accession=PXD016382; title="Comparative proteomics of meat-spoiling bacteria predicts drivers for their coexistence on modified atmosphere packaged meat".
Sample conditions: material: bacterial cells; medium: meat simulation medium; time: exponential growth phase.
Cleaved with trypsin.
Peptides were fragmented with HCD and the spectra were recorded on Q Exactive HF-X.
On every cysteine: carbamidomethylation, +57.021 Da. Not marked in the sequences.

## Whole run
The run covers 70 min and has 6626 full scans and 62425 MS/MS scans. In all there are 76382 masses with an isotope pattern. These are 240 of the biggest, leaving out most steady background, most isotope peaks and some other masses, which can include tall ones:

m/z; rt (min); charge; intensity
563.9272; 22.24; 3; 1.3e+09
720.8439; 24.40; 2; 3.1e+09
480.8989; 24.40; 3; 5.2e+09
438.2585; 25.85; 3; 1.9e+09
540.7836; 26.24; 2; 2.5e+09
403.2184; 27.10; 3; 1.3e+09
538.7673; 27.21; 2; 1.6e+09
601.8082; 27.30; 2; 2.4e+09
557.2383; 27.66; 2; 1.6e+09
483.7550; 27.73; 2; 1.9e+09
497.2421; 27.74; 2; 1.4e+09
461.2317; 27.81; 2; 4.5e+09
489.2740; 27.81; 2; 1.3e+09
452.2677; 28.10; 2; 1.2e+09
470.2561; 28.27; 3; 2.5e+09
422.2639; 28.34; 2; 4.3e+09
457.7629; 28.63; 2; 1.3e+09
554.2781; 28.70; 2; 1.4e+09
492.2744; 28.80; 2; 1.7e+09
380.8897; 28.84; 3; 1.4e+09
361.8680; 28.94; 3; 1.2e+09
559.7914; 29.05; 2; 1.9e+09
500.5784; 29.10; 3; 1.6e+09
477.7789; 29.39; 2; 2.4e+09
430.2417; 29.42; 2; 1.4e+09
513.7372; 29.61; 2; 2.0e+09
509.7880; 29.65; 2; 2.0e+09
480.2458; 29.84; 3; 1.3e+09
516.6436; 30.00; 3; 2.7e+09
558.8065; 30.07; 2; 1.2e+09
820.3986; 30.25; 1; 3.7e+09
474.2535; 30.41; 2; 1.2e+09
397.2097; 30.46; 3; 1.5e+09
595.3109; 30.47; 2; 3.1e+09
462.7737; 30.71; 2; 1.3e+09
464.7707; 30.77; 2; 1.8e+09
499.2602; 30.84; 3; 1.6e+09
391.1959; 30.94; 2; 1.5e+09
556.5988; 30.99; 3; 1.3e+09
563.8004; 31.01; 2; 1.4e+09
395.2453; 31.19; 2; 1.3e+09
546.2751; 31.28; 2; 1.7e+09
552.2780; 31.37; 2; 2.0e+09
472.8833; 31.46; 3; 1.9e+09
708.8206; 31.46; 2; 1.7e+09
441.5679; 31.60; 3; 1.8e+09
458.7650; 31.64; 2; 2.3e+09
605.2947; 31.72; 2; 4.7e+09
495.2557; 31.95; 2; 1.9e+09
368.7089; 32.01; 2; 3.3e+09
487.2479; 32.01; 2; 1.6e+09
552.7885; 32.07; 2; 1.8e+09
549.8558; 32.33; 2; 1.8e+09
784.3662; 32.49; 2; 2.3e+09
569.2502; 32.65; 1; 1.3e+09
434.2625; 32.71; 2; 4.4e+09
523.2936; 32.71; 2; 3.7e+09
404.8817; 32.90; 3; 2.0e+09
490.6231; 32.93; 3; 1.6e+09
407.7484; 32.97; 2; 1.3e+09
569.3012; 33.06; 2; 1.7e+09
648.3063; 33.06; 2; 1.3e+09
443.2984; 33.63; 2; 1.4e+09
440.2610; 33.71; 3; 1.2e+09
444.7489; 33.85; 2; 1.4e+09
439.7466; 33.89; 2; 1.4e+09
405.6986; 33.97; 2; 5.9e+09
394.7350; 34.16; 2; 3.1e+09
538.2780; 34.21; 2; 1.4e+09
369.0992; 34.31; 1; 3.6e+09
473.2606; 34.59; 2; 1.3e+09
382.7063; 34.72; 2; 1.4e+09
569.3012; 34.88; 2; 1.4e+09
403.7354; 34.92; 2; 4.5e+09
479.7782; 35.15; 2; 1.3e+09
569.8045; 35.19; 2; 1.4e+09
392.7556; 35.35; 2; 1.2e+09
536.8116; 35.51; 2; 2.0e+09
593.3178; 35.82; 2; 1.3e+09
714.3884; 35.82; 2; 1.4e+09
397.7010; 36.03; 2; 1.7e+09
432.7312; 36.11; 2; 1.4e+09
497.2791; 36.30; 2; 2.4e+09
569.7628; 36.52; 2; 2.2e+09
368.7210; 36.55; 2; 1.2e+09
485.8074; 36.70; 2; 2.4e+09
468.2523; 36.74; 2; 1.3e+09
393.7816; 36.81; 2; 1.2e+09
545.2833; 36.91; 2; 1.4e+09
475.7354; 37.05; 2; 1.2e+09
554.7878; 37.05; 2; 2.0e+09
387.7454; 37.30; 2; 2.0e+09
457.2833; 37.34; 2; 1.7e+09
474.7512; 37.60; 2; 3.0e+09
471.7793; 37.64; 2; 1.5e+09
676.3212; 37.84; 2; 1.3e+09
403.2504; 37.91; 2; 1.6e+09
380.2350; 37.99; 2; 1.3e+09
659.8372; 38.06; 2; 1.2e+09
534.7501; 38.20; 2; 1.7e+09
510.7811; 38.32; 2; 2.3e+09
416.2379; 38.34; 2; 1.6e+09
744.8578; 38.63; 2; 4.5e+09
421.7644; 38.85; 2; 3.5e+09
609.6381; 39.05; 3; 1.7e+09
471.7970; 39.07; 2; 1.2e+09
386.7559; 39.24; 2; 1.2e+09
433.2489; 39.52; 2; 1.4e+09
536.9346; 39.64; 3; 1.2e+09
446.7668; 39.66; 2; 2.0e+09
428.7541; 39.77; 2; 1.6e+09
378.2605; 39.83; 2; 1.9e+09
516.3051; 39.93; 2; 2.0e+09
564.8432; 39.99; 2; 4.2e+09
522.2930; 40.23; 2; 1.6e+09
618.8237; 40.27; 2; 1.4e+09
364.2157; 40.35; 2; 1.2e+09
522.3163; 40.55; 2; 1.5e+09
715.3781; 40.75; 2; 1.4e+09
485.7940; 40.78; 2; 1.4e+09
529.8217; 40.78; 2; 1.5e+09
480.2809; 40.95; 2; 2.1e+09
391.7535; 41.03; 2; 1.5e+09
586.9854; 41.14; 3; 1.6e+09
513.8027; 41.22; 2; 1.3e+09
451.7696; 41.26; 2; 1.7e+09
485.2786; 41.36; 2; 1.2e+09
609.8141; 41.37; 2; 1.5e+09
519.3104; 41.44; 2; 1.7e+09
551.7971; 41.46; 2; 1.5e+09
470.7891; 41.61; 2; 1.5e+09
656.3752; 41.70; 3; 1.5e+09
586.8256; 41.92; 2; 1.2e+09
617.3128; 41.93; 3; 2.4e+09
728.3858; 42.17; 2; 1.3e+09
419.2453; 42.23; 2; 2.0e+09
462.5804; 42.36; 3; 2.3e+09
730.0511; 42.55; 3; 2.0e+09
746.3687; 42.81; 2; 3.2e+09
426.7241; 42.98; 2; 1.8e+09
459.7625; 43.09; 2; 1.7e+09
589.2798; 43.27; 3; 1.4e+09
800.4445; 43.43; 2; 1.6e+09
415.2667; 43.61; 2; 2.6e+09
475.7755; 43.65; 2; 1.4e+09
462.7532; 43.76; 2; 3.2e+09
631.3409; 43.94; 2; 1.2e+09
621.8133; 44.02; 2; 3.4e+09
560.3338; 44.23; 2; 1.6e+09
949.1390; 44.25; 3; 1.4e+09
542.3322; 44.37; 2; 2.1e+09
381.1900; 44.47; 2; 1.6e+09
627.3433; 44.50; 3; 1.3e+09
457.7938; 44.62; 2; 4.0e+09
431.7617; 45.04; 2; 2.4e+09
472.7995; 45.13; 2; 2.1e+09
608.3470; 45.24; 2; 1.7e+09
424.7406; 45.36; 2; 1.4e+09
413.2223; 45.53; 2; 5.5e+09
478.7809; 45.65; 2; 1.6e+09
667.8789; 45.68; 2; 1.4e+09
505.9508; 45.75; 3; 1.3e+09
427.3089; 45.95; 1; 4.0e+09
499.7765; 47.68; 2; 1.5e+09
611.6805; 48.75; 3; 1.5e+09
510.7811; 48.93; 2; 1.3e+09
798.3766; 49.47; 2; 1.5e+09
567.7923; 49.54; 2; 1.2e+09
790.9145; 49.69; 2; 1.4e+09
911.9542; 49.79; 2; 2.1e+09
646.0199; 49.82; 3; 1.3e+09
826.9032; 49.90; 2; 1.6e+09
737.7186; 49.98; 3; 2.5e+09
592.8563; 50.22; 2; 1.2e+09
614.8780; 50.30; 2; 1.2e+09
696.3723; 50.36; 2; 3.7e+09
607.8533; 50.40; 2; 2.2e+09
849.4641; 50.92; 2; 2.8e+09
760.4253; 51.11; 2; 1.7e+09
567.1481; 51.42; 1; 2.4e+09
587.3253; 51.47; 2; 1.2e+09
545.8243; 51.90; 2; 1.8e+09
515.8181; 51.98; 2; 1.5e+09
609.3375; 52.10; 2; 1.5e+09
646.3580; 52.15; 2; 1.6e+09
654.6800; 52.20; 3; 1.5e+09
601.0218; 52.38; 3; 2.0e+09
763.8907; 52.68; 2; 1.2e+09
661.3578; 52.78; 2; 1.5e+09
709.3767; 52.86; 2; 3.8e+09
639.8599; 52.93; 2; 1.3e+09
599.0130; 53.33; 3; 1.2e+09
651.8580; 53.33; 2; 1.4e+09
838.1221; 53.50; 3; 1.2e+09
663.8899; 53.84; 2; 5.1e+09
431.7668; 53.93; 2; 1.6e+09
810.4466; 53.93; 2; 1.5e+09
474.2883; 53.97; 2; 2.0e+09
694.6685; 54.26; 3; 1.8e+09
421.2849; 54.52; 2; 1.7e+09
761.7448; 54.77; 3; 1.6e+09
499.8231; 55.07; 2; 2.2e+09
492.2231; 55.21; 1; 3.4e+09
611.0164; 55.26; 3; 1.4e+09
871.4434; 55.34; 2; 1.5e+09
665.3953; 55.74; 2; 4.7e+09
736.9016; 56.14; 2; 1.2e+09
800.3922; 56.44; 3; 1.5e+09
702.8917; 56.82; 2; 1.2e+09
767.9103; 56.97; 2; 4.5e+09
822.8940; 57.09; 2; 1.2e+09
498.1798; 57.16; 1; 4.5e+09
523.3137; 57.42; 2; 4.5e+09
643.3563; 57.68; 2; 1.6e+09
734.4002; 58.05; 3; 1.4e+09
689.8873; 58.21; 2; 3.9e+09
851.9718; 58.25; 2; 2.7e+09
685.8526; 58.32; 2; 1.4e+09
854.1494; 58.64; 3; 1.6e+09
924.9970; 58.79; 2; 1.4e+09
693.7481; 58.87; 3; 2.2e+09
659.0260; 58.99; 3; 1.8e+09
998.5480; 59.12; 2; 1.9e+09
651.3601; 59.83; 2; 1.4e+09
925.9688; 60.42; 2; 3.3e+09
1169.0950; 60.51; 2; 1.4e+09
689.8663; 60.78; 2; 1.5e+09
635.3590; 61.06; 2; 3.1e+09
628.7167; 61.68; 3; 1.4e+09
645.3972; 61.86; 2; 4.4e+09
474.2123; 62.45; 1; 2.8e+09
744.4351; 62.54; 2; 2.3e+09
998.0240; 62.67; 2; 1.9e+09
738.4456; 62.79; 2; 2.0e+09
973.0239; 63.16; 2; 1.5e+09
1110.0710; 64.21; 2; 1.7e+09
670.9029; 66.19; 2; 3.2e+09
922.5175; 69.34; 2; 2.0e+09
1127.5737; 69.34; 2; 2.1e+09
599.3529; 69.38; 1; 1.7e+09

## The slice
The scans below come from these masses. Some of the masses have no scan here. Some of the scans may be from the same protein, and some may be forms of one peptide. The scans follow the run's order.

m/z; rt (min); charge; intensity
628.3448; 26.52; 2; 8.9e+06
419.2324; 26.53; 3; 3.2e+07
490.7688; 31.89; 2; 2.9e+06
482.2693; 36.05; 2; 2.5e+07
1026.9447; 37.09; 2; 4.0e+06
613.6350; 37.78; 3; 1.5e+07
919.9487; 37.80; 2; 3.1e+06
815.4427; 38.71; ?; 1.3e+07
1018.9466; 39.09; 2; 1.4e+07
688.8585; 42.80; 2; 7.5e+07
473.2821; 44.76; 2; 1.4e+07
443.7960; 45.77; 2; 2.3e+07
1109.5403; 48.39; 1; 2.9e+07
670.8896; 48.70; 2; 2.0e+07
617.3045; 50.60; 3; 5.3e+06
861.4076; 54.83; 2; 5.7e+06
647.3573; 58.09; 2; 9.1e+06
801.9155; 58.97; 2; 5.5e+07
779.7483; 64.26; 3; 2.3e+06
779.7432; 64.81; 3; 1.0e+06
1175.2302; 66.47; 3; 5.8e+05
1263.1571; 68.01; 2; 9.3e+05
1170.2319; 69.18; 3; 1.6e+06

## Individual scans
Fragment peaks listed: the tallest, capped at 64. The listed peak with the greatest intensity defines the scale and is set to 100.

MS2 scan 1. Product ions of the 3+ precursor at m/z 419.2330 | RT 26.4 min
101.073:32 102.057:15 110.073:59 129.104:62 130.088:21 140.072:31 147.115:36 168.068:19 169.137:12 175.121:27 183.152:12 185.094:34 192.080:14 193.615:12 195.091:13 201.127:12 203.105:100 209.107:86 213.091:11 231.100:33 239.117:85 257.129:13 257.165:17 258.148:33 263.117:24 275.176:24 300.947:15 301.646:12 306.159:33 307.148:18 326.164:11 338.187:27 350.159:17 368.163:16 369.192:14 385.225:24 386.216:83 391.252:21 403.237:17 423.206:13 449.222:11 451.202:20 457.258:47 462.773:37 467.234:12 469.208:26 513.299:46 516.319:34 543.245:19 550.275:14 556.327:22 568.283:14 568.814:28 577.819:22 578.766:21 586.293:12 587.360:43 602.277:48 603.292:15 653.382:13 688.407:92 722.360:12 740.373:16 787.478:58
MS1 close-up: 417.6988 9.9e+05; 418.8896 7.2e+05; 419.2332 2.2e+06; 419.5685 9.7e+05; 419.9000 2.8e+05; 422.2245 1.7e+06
Suggested sequence: TETHVTALQQK (prob. 99%)
Protein: DNA repair protein RecN (recN, A0AAW9JNX6)
Interpreted peaks:
ion	m/z
immonium Q	101.073
immonium E	102.057
immonium H	110.073
y1-H2O	129.104
y1-NH3	130.088
y1	147.115
internal VT	201.127
a2	203.105
b2-H2O	213.091
b2	231.100
internal TH	239.117
internal QQ	257.129
y2-H2O	257.165
y2-NH3	258.148
y2	275.176
b6-H2O 2+	326.164
internal THV	338.187
internal ETH	368.163
y3-H2O	385.225
y3	403.237
b4-H2O	451.202
y8 2+	462.773
internal ETHV	467.234
b4	469.208
y9 2+	513.299
y4	516.319
b5-H2O	550.275
b5	568.283
y10-H2O 2+	568.814
y10 2+	577.819
y5	587.360
y6	688.407
b7-H2O	722.360
b7	740.373
y7	787.478
Another precursor seems to contribute: RPGSM(+15.99)GPVAPNR/3 at m/z 418.89, with y1 175.121, y4 457.258, y5 556.327, b6 602.277, y6 653.382

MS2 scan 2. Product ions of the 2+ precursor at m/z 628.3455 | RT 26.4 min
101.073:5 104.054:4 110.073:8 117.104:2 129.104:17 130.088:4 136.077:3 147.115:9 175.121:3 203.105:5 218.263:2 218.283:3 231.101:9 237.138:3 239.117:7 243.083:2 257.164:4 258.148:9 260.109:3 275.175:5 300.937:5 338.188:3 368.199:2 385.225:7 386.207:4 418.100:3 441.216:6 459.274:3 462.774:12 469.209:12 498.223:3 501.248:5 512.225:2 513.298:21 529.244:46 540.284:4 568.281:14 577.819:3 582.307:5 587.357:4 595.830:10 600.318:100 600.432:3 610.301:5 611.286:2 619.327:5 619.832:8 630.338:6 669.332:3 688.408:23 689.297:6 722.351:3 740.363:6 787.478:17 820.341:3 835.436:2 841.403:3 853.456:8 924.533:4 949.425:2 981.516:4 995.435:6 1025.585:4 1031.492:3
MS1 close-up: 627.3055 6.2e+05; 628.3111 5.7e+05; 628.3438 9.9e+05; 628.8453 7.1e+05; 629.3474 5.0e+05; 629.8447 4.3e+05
Same neutral mass as scan 1, in a different charge state and at about the same time. Recurring here: that scan's y1, y2, y5, y6, y7, y8 2+, y9 2+ and y10 2+.
Suggested sequence: TETHVTALQQK (prob. 99%)
Protein: DNA repair protein RecN (recN, A0AAW9JNX6)
Interpreted peaks:
ion	m/z
immonium Q	101.073
immonium H	110.073
y1-H2O	129.104
y1-NH3	130.088
y1	147.115
a2	203.105
b2	231.101
internal HV	237.138
internal TH	239.117
y2-H2O	257.164
y2-NH3	258.148
y2	275.175
internal THV	338.188
y3-H2O	385.225
y3-NH3	386.207
a4	441.216
y8 2+	462.774
b4	469.209
y9 2+	513.298
a5	540.284
b5	568.281
y10 2+	577.819
y5	587.357
p-NH3 2+	619.832
b6	669.332
y6	688.408
b7-H2O	722.351
b7	740.363
y7	787.478
b8-H2O	835.436
b8	853.456
y8	924.533
b9	981.516
y9	1025.585

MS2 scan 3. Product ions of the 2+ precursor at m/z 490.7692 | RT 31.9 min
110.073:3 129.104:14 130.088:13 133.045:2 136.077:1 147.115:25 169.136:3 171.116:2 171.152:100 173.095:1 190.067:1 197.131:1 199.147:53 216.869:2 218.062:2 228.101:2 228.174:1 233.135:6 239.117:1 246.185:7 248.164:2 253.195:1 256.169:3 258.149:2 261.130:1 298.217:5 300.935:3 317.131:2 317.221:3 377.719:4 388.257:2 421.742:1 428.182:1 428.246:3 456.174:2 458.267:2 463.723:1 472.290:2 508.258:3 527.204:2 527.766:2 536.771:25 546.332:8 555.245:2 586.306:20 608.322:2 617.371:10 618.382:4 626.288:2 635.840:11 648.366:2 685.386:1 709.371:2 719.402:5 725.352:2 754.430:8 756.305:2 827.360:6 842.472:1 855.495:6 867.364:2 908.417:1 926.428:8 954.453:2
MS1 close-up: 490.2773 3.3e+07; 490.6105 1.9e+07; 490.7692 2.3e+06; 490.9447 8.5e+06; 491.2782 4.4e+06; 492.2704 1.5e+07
Suggested sequence: M(+15.99)LAGTEITK at M+1 (prob. 60%)
Protein: DNA repair protein RecN (recN, A0AAW9JNX6), if the peptide is right
Interpreted peaks:
ion	m/z
y1-H2O	129.104
y1-NH3	130.088
y1	147.115
b2-CH4SO	197.131
a2	233.135
y2	248.164
b2	261.130
p-CH4SO 2+	458.267
y6	648.366
y7	719.402

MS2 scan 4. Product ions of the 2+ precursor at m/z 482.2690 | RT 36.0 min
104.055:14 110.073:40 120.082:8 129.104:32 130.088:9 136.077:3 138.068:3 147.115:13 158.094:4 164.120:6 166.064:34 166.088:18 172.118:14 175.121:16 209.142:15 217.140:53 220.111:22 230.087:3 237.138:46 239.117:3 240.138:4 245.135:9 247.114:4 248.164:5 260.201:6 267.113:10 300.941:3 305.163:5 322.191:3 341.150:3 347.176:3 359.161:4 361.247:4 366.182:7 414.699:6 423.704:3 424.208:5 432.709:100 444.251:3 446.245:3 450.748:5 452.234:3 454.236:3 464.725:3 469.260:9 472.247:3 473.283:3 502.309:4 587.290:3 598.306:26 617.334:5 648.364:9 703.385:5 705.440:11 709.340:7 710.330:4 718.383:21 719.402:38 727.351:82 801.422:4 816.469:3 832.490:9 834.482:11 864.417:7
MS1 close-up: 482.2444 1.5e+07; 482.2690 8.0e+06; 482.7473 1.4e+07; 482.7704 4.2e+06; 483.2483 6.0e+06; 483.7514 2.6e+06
Suggested sequence: MLAGTEITK (prob. 99%)
Protein: DNA repair protein RecN (recN, A0AAW9JNX6)
Interpreted peaks:
ion	m/z
immonium M	104.055
y1-H2O	129.104
y1-NH3	130.088
y1	147.115
a2	217.140
y4-NH3 2+	237.138
b2	245.135
y2	248.164
internal AGTE	359.161
y3	361.247
y6	648.364
y7	719.402
y8	832.490

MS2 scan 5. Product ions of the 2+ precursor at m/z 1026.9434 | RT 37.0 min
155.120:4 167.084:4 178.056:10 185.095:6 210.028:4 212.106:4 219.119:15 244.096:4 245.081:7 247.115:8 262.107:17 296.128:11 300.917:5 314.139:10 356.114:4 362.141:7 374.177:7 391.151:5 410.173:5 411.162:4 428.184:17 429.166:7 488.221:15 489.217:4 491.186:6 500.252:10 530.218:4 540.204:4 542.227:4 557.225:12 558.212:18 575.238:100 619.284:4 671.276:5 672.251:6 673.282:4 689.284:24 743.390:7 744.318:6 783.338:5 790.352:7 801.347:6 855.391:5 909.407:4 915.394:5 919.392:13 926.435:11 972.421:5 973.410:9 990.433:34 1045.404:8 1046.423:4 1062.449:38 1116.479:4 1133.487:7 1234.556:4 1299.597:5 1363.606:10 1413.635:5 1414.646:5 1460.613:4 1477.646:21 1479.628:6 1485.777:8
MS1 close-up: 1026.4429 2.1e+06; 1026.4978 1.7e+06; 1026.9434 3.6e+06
Suggested sequence: M(+15.99)VDEKGNEAPFENPSENE at M+1 (prob. 99%)
Protein: Exodeoxyribonuclease 7 small subunit (xseB, A0AAW9JST0)
Interpreted peaks:
ion	m/z
internal PS-H2O	167.084
internal PS	185.095
internal NP	212.106
a2	219.119
y2-H2O	244.096
y2-NH3	245.081
b2	247.115
y2	262.107
internal PSE-H2O	296.128
internal PSE	314.139
b3	362.141
internal PFE	374.177
y3	391.151
internal ENPS	428.184
internal PFEN	488.221
b4	491.186
y5-H2O	557.225
y5-NH3	558.212
y5	575.238
b5	619.284
y6-H2O	671.276
y6-NH3	672.251
y6	689.284
b7	790.352
b8-CH4SO	855.391
b8	919.392
b9-CH4SO	926.435
b9-H2O	972.421
b9-NH3	973.410
b9	990.433
y9	1062.449
y10	1133.487
b11	1234.556
b12-CH4SO	1299.597
b12	1363.606
b13-NH3	1460.613
b13	1477.646

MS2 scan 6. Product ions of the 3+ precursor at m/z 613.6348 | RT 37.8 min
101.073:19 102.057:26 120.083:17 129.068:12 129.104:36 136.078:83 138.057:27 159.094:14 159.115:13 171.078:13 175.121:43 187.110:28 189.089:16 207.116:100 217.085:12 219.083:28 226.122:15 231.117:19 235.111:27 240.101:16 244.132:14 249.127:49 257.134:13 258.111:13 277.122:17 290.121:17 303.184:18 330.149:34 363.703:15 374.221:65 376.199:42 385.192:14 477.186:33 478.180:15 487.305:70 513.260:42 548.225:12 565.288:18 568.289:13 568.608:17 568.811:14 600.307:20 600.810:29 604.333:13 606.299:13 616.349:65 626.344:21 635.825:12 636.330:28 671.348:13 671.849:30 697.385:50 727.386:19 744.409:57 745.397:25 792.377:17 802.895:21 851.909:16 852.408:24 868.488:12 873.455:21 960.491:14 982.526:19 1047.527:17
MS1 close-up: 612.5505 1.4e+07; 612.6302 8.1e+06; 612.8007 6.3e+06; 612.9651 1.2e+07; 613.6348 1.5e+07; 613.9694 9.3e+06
Suggested sequence: AYDKWQSSEQELAQR (prob. 99%)
Protein: DNA repair protein RecN (recN, A0AAW9JNX6)
Interpreted peaks:
ion	m/z
immonium Q	101.073
immonium E	102.057
immonium Y	136.078
immonium W	159.094
y1	175.121
a2	207.116
b2	235.111
y2	303.184
y6-H2O 2+	363.703
y3	374.221
y4	487.305
y5	616.349
y6-NH3	727.386
y6	744.409
b6	792.377
y13 2+	802.895
y7	873.455
y8	960.491
y9	1047.527
Another precursor seems to contribute: EFAM(+15.99)AAAM(+15.99)NGIALHGGSR/3 at m/z 612.63, with b2 277.122, y4 376.199, y5 513.260, y6 626.344, y7 697.385

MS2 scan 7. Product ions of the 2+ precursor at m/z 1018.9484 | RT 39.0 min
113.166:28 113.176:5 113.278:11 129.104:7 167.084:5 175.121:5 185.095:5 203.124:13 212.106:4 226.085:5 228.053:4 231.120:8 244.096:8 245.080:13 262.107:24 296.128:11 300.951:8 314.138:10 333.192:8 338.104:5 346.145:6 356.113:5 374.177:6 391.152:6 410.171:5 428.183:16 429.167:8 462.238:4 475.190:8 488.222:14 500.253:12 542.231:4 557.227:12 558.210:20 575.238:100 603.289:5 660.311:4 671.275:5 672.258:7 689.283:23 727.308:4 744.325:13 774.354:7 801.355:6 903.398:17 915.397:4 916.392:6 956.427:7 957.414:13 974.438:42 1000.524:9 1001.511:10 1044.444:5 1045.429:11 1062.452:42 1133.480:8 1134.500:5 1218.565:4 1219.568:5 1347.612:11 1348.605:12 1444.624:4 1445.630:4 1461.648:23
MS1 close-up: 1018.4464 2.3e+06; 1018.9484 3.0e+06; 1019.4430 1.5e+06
Suggested sequence: MVDEKGNEAPFENPSENE at M+1 (prob. 99%)
Protein: Exodeoxyribonuclease 7 small subunit (xseB, A0AAW9JST0)
Interpreted peaks:
ion	m/z
internal PS-H2O	167.084
internal PS	185.095
a2	203.124
internal NP	212.106
b2	231.120
y2-H2O	244.096
y2-NH3	245.080
y2	262.107
internal PSE-H2O	296.128
internal PSE	314.138
b3	346.145
internal PFE	374.177
y3	391.152
internal ENPS	428.183
b4	475.190
internal PFEN	488.222
y5-H2O	557.227
y5-NH3	558.210
y5	575.238
b5	603.289
b6	660.311
y6-H2O	671.275
y6-NH3	672.258
y6	689.283
b7	774.354
b8	903.398
b9-H2O	956.427
b9-NH3	957.414
b9	974.438
y9-H2O	1044.444
y9-NH3	1045.429
y9	1062.452
y10	1133.480
b11	1218.565
b11 iso1	1219.568
b12	1347.612
b12 iso1	1348.605
b13-NH3	1444.624
b13-NH3 iso1	1445.630
b13	1461.648

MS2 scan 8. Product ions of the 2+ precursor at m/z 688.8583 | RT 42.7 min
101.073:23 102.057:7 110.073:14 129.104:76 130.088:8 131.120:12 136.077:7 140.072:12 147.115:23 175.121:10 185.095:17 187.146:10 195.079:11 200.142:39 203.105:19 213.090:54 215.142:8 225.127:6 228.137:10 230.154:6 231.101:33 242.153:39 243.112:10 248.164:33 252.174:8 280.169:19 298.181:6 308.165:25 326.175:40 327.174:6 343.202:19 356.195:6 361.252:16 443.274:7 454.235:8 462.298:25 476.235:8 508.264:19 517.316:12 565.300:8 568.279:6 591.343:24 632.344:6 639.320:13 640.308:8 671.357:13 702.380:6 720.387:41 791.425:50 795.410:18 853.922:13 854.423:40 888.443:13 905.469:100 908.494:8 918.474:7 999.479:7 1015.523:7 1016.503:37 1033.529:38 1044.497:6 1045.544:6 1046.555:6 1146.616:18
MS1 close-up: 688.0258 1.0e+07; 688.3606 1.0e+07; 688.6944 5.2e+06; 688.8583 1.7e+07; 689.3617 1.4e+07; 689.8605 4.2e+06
Suggested sequence: ETLQNAEETLTK (prob. 99%)
Protein: Exodeoxyribonuclease 7 small subunit (xseB, A0AAW9JST0)
Interpreted peaks:
ion	m/z
immonium Q	101.073
a1	102.057
y1-H2O	129.104
y1-NH3	130.088
y1	147.115
internal TL-CO	187.146
a2	203.105
b2-H2O	213.090
internal TL	215.142
y2-H2O	230.154
b2	231.101
internal LQ	242.153
internal QN	243.112
y2	248.164
b3-H2O	326.175
internal TLQ	343.202
internal LQN	356.195
y3	361.252
b4-H2O	454.235
y4	462.298
y9-H2O 2+	508.264
y10-NH3 2+	565.300
b5-H2O	568.279
y5	591.343
b6-H2O	639.320
b6-NH3	640.308
y6-H2O	702.380
y6	720.387
y7	791.425
y8-NH3	888.443
y8	905.469
y9-H2O	1015.523
y9-NH3	1016.503
y9	1033.529
y10	1146.616
Another precursor seems to contribute: NLKPSQAYDHLYDSAIAR/3 at m/z 688.03, with y1 175.121, b2 228.137, y5 517.316, y6 632.344, y7 795.410, y8 908.494

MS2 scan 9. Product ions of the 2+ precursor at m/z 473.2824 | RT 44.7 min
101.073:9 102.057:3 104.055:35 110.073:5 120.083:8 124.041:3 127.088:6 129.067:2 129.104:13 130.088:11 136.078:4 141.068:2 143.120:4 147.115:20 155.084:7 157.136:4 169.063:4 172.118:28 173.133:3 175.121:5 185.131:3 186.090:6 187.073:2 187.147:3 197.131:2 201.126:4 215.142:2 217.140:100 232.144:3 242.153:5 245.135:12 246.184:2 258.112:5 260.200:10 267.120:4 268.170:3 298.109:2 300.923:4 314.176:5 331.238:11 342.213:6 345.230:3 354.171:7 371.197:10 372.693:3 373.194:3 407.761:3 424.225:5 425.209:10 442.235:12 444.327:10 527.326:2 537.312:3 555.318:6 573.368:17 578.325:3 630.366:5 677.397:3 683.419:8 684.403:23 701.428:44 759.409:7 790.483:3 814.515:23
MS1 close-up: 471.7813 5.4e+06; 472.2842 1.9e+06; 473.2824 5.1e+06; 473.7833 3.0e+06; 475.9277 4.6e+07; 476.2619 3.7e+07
Suggested sequence: MLQELAIK (prob. 99%)
Protein: DNA repair protein RecN (recN, A0AAW9JNX6)
Interpreted peaks:
ion	m/z
immonium Q	101.073
immonium E	102.057
immonium M	104.055
y1-H2O	129.104
y1-NH3	130.088
y1	147.115
internal LA-CO	157.136
internal LA	185.131
a2	217.140
internal LQ	242.153
b2	245.135
internal QE	258.112
y2	260.200
internal ELA	314.176
y3	331.238
y6-H2O 2+	342.213
internal LQE	371.197
b3	373.194
y7 2+	407.761
internal QELA	442.235
y4	444.327
y5	573.368
y6-H2O	683.419
y6-NH3	684.403
y6	701.428
y7	814.515

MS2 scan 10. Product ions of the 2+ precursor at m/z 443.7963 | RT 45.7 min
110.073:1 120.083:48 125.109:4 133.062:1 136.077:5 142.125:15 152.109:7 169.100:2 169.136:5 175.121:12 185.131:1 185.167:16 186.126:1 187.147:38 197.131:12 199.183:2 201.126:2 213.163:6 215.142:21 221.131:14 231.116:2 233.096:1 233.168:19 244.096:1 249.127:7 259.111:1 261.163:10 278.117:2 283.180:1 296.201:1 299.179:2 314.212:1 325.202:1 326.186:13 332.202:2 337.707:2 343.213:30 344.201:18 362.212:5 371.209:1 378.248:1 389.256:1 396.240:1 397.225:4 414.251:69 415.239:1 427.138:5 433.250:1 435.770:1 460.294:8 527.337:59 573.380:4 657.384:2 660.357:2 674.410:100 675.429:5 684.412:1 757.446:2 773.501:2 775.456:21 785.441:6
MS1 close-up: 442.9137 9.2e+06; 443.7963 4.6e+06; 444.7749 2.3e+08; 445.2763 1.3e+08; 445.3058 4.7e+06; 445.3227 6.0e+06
Suggested sequence: LVTIATLR (prob. 99%)
Protein: DNA repair protein RecN (recN, A0AAW9JNX6)
Interpreted peaks:
ion	m/z
y1	175.121
a2	185.167
b2	213.163
b3-H2O	296.201
b3	314.212
y7-H2O 2+	378.248
y3	389.256
y4	460.294
y5	573.380
y7	773.501
Another precursor seems to contribute: LTFLAPAR/2 at m/z 444.78, with b2 215.142, y3 343.213, b3 362.212, y4 414.251, y5 527.337, y6 674.410, y7 775.456

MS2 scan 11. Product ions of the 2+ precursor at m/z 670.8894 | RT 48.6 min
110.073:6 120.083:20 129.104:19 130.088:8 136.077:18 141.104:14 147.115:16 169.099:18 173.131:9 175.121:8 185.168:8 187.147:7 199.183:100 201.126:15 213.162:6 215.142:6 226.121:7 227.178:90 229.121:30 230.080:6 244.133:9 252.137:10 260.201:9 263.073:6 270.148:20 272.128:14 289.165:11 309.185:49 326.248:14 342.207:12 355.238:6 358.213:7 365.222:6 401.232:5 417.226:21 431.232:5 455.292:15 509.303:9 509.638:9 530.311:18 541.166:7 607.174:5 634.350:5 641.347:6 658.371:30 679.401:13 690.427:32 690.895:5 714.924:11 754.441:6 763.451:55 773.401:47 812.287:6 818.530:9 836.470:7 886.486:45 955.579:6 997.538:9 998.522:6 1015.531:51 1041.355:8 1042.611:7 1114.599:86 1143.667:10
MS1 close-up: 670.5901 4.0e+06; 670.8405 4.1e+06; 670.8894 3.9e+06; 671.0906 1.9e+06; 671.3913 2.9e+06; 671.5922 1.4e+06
Suggested sequence: IIVELDQIQNR (prob. 99%)
Protein: DNA repair protein RecN (recN, A0AAW9JNX6)
Interpreted peaks:
ion	m/z
y1	175.121
internal IV-CO	185.168
a2	199.183
internal VE-CO	201.126
internal IV	213.162
b2	227.178
internal VE	229.121
y2	289.165
b3	326.248
internal IVE	342.207
y3	417.226
b4	455.292
y4	530.311
y5-NH3	641.347
y5	658.371
y6	773.401
y7	886.486
y8	1015.531
y9	1114.599

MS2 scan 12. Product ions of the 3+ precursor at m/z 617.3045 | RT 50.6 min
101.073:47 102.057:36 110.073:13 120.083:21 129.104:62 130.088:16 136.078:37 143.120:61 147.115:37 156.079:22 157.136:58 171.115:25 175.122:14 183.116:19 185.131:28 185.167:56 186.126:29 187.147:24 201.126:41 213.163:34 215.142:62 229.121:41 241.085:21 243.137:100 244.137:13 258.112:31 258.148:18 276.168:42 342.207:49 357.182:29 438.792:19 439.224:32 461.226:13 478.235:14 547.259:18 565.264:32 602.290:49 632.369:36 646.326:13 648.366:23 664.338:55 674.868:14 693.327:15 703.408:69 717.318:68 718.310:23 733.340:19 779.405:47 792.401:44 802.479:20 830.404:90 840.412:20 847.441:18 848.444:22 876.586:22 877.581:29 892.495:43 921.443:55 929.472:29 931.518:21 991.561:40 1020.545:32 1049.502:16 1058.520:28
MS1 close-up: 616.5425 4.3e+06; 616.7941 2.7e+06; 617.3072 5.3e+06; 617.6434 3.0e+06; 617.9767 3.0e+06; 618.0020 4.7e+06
Suggested sequence: KYGESVQEVLDYYEK (prob. 90%)
Protein: DNA repair protein RecN (recN, A0AAW9JNX6)
Interpreted peaks:
ion	m/z
immonium Q	101.073
immonium E	102.057
y1-H2O	129.104
y1-NH3	130.088
immonium Y	136.078
y1	147.115
y2-H2O	258.148
internal EVL	342.207
internal VQE	357.182
y3	439.224
b8 2+	461.226
b4	478.235
b5-H2O	547.259
b5	565.264
y4	602.290
b6-H2O	646.326
b6	664.338
y5	717.318
b7	792.401
y6	830.404
b8	921.443
y7	929.472
y8	1058.520

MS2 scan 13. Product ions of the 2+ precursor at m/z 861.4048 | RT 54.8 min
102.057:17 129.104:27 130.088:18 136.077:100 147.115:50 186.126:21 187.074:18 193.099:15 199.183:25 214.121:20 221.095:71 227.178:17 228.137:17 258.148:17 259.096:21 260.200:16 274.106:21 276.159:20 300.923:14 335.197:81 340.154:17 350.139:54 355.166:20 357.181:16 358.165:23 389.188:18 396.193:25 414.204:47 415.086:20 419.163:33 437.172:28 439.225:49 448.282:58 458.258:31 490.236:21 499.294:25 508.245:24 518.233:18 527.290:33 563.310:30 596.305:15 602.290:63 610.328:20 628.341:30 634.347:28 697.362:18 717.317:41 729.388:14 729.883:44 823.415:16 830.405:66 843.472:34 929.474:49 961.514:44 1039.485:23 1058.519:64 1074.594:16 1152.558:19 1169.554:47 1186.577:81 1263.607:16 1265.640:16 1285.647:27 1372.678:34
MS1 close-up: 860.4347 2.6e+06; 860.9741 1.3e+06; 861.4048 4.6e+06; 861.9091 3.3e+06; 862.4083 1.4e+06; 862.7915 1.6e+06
Against scan 12, this peptide measures about 128.10 Da lighter. Recurring here: scan 12's y1, y3, y4, y5, y6, y7 and y8. Moved by the same mass: that scan's b4 to 350.139 (b3 here), b5 to 437.172 (b4 here).
Suggested sequence: YGESVQEVLDYYEK (prob. 90%)
Protein: DNA repair protein RecN (recN, A0AAW9JNX6)
Interpreted peaks:
ion	m/z
immonium E	102.057
y1-H2O	129.104
y1-NH3	130.088
immonium Y	136.077
y1	147.115
internal GE	187.074
a2	193.099
b2	221.095
internal VQ	228.137
y2-H2O	258.148
internal GES	274.106
y2	276.159
b3	350.139
internal VQE	357.181
b4-H2O	419.163
b4	437.172
y3	439.225
b5-H2O	518.233
y4	602.290
y5	717.317
y6	830.405
y7	929.474
y8	1058.519
y9-NH3	1169.554
y9	1186.577
y10	1285.647
y11	1372.678

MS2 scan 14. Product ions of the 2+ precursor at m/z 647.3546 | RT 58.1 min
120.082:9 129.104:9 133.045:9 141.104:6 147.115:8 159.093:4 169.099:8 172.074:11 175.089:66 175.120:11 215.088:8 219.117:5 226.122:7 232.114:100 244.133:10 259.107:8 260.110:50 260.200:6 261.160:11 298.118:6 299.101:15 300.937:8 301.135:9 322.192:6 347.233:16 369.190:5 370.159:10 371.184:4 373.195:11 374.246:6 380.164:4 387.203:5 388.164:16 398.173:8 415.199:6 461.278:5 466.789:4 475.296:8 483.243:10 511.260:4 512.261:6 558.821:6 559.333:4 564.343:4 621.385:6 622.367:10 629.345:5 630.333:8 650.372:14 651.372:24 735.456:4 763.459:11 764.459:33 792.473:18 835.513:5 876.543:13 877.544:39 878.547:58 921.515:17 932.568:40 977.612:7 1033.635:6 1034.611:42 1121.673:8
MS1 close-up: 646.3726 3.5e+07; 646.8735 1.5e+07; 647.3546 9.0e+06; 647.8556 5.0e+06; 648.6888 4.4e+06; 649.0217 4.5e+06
Suggested sequence: CVLEGLFTLNK (prob. 99%)
Protein: DNA repair protein RecN (recN, A0AAW9JNX6)
Interpreted peaks:
ion	m/z
immonium F	120.082
y1-H2O	129.104
a1	133.045
y1	147.115
a2	232.114
y2-NH3	244.133
b2	260.110
y2	261.160
b3	373.195
y3	374.246
y4	475.296
y10-NH3 2+	558.821
y5	622.367
y6	735.456
y7	792.473
y8	921.515
y9	1034.611
Another precursor seems to contribute: GNSGVILSQIFR/2 at m/z 645.87, with b2 172.074, y1 175.120, b3 259.107, y2 322.192, b5 415.199, y5 650.372, y6 763.459, y7 876.543

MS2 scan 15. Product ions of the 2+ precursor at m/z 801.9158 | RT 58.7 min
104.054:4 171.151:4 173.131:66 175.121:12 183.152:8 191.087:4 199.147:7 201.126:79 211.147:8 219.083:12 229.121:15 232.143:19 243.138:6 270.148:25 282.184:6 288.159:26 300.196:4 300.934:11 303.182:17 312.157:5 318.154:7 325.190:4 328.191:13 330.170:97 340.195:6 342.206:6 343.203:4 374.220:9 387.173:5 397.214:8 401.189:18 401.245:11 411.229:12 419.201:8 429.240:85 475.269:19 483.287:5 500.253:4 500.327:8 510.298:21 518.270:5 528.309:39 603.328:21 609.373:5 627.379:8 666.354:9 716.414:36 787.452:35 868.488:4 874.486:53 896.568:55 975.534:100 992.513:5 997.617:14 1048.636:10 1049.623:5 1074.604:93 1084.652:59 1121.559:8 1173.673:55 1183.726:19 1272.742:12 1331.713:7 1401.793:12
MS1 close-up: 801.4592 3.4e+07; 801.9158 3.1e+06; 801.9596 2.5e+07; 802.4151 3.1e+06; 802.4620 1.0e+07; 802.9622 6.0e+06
Suggested sequence: GDVPLEEALEQFQK (prob. 60%)
Protein: Exodeoxyribonuclease 7 small subunit (xseB, A0AAW9JST0), if the peptide is right
Interpreted peaks:
ion	m/z
y11 2+	666.354
y8	992.513
y9	1121.559

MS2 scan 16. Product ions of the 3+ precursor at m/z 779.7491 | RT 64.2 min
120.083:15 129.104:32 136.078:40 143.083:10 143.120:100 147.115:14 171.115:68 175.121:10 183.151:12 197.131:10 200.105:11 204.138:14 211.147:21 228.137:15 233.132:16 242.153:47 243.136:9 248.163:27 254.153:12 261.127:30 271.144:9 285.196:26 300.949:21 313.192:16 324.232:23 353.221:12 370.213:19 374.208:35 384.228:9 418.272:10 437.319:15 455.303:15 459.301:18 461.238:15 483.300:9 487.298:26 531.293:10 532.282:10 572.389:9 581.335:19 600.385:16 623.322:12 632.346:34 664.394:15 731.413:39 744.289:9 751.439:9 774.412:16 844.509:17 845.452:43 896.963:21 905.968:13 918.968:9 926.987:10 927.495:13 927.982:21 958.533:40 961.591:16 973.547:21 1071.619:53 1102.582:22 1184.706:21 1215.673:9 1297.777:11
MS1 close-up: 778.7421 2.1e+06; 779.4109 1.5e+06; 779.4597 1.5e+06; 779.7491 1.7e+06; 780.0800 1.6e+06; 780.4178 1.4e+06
Suggested sequence: LKFEEAM(+15.99)QQLEEIVTNLER at M+1 (prob. 85%)
Protein: Exodeoxyribonuclease 7 small subunit (xseB, A0AAW9JST0)
Interpreted peaks:
ion	m/z
immonium F	120.083
y1	175.121
y4	531.293
y5	632.346
y6	731.413
y7	844.509
y14 2+	845.452
y8	973.547
y9	1102.582
y10	1215.673

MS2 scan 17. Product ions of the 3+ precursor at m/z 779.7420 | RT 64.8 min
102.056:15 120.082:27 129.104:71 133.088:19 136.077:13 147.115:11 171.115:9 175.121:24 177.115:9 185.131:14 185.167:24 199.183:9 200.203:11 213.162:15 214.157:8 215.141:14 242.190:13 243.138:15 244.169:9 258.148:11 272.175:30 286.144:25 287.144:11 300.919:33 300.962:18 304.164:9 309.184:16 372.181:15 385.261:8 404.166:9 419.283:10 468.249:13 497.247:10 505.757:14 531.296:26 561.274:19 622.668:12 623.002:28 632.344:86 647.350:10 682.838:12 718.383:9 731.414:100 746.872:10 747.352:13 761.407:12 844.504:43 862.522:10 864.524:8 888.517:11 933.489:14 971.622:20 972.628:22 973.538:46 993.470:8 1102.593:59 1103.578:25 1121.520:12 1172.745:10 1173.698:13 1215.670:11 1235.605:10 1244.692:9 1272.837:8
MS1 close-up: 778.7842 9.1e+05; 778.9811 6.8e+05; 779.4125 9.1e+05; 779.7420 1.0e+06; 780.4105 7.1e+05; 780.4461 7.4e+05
Suggested sequence: LKFEEAM(+15.99)QQLEEIVTNLER at M+1 (prob. 95%)
Protein: Exodeoxyribonuclease 7 small subunit (xseB, A0AAW9JST0)
Interpreted peaks:
ion	m/z
immonium E	102.056
immonium F	120.082
y1	175.121
internal IV-CO	185.167
internal IV	213.162
internal LE-CO	215.141
b2	242.190
internal LE	243.138
y2-NH3	287.144
y2	304.164
internal LEE	372.181
internal M(+15.99)QQ	404.166
b8 2+	497.247
y4	531.296
b9 2+	561.274
y5	632.344
b5	647.350
b6	718.383
y6	731.414
b12 2+	746.872
y7	844.504
y8	973.538
b8	993.470
y9	1102.593
b9	1121.520
y10	1215.670

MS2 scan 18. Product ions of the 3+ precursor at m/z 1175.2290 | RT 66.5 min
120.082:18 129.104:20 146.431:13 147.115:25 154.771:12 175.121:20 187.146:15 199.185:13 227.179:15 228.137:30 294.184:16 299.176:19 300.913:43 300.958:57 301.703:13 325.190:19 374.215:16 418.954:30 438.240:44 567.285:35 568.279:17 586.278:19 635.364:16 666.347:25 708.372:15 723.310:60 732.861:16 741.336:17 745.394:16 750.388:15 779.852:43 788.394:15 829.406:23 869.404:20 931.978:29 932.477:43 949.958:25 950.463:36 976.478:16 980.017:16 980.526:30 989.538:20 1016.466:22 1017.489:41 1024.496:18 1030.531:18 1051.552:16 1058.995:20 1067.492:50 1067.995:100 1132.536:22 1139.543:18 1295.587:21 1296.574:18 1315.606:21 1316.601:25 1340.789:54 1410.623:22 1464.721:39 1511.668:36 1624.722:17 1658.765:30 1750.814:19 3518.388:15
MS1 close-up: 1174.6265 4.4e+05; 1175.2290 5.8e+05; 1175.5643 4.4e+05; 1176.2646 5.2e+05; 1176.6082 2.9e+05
Suggested sequence: HLDM(+15.99)LDQFGDQELVQLLTDYDSTYVEYQK at M+1 (prob. 98%)
Protein: DNA repair protein RecN (recN, A0AAW9JNX6)
Interpreted peaks:
ion	m/z
immonium F	120.082
y1-H2O	129.104
y1	147.115
y3	438.240
y4	567.285
y5	666.347
b12 2+	723.310
b6	741.336
b13 2+	779.852
y6	829.406
y14 2+	869.404
b16 2+	949.958
b16 2+ iso1	950.463
b8	1016.466
y8	1017.489
y17-H2O 2+	1030.531
y9	1132.536
y10	1295.587
y11	1410.623
y12	1511.668
y13	1624.722

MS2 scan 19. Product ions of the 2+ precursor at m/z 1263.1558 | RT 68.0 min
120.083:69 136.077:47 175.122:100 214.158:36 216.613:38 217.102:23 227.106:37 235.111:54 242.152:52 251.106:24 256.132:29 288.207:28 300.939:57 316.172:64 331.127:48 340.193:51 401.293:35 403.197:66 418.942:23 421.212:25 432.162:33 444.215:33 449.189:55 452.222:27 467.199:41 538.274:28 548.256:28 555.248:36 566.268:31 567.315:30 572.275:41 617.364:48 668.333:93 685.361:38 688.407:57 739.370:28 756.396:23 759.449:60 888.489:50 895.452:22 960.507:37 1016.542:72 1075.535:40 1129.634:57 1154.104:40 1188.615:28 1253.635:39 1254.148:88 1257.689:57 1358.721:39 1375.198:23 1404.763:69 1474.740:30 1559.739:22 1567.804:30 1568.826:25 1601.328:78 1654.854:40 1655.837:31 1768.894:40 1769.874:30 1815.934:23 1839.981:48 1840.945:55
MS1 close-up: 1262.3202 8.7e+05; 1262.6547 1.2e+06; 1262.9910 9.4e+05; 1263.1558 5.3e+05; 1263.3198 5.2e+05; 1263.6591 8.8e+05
Suggested sequence: QISENIANSYFQLQEAASEILR at M+1 (prob. 75%) or QISENIAN(+0.98)SYFQLQEAASEILR (prob. 20%)
Protein: DNA repair protein RecN (recN, A0AAW9JNX6)
Interpreted peaks for the first candidate:
ion	m/z
immonium F	120.083
immonium Y	136.077
y1	175.122
a2	214.158
b2	242.152
internal SY	251.106
y2	288.207
internal SEN	331.127
y3	401.293
internal ISEN	444.215
b5-NH3	555.248
b5	572.275
y5	617.364
b6-NH3	668.333
b6	685.361
y6	688.407
b7-NH3	739.370
b7	756.396
y7	759.449
y8	888.489
y9	1016.542
y10	1129.634
p-H2O 2+	1253.635
p-NH3 2+	1254.148
y11	1257.689
y12	1404.763
y13	1567.804
y14	1654.854
y15	1768.894

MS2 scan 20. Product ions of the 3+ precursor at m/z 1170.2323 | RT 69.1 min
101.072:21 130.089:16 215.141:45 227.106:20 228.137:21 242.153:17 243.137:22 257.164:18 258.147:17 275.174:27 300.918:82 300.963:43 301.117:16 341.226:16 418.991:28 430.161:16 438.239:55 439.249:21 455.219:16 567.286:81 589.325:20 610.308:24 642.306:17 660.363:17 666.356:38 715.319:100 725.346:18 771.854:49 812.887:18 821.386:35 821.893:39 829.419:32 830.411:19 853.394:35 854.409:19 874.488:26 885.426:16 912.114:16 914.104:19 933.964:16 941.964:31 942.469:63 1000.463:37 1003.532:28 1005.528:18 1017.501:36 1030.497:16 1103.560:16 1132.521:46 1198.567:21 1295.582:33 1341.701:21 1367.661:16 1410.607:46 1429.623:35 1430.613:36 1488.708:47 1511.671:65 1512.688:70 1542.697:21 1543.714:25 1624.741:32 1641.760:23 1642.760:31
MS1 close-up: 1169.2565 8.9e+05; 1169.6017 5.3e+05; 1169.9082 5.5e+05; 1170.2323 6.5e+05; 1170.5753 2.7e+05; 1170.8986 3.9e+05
Suggested sequence: HLDMLDQFGDQELVQLLTDYDSTYVEYQK at M+2 (prob. 99%)
Protein: DNA repair protein RecN (recN, A0AAW9JNX6)
Interpreted peaks:
ion	m/z
immonium Q	101.072
y1-NH3	130.089
internal LT	215.141
internal VQ	228.137
internal QL	242.153
internal EL	243.137
y2-H2O	257.164
y2-NH3	258.147
y2	275.174
internal GDQ	301.117
internal GDQE	430.161
y3	438.239
y4	567.286
b5	610.308
y5	666.356
b12 2+	715.319
b6	725.346
b13 2+	771.854
y13 2+	812.887
b14 2+	821.386
b14 2+ iso1	821.893
y6	829.419
b7	853.394
b15 2+	885.426
b16 2+	941.964
b16 2+ iso1	942.469
b8	1000.463
y8	1017.501
y17-H2O 2+	1030.497
y9	1132.521
y10	1295.582
y11	1410.607
b12	1429.623
y12	1511.671
b13	1542.697
y13	1624.741
b14	1641.760
b14 iso1	1642.760

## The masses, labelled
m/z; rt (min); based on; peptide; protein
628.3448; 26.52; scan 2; TETHVTALQQK; recN
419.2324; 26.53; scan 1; TETHVTALQQK; recN
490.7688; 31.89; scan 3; M(+15.99)LAGTEITK at M+1 (uncertain); recN, if the peptide is right
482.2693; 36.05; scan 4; MLAGTEITK; recN
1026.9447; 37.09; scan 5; M(+15.99)VDEKGNEAPFENPSENE at M+1; xseB
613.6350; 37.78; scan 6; AYDKWQSSEQELAQR; recN
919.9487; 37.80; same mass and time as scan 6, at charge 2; AYDKWQSSEQELAQR; recN
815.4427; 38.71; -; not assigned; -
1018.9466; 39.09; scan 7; MVDEKGNEAPFENPSENE at M+1; xseB
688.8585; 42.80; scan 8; ETLQNAEETLTK; xseB
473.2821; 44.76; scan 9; MLQELAIK; recN
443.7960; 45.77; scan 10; LVTIATLR; recN
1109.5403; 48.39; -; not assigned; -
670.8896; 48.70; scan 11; IIVELDQIQNR; recN
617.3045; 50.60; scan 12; KYGESVQEVLDYYEK; recN
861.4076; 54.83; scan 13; YGESVQEVLDYYEK; recN
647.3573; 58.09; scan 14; CVLEGLFTLNK; recN
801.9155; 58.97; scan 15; GDVPLEEALEQFQK (uncertain); xseB, if the peptide is right
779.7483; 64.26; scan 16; LKFEEAM(+15.99)QQLEEIVTNLER at M+1; xseB
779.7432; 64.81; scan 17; LKFEEAM(+15.99)QQLEEIVTNLER at M+1; xseB
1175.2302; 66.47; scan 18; HLDM(+15.99)LDQFGDQELVQLLTDYDSTYVEYQK at M+1; recN
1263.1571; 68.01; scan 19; QISENIANSYFQLQEAASEILR at M+1 (uncertain); recN
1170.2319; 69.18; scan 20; HLDMLDQFGDQELVQLLTDYDSTYVEYQK at M+2; recN

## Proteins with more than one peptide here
- Scans 1, 2, 4, 6, 9, 10, 11, 12, 13, 14, 18, 19 and 20: 11 peptides of DNA repair protein RecN (recN, A0AAW9JNX6). These scans cover residues 1-8, 62-72, 112-119, 143-171, 175-189, 267-288, 316-341, 521-531 and 540-548 of its 571 residues. Scan 3 may belong here too.
- Scans 5, 7, 8, 16 and 17: 3 peptides of Exodeoxyribonuclease 7 small subunit (xseB, A0AAW9JST0). These scans cover residues 7-25 and 49-78 of its 78 residues. Scan 15 may belong here too.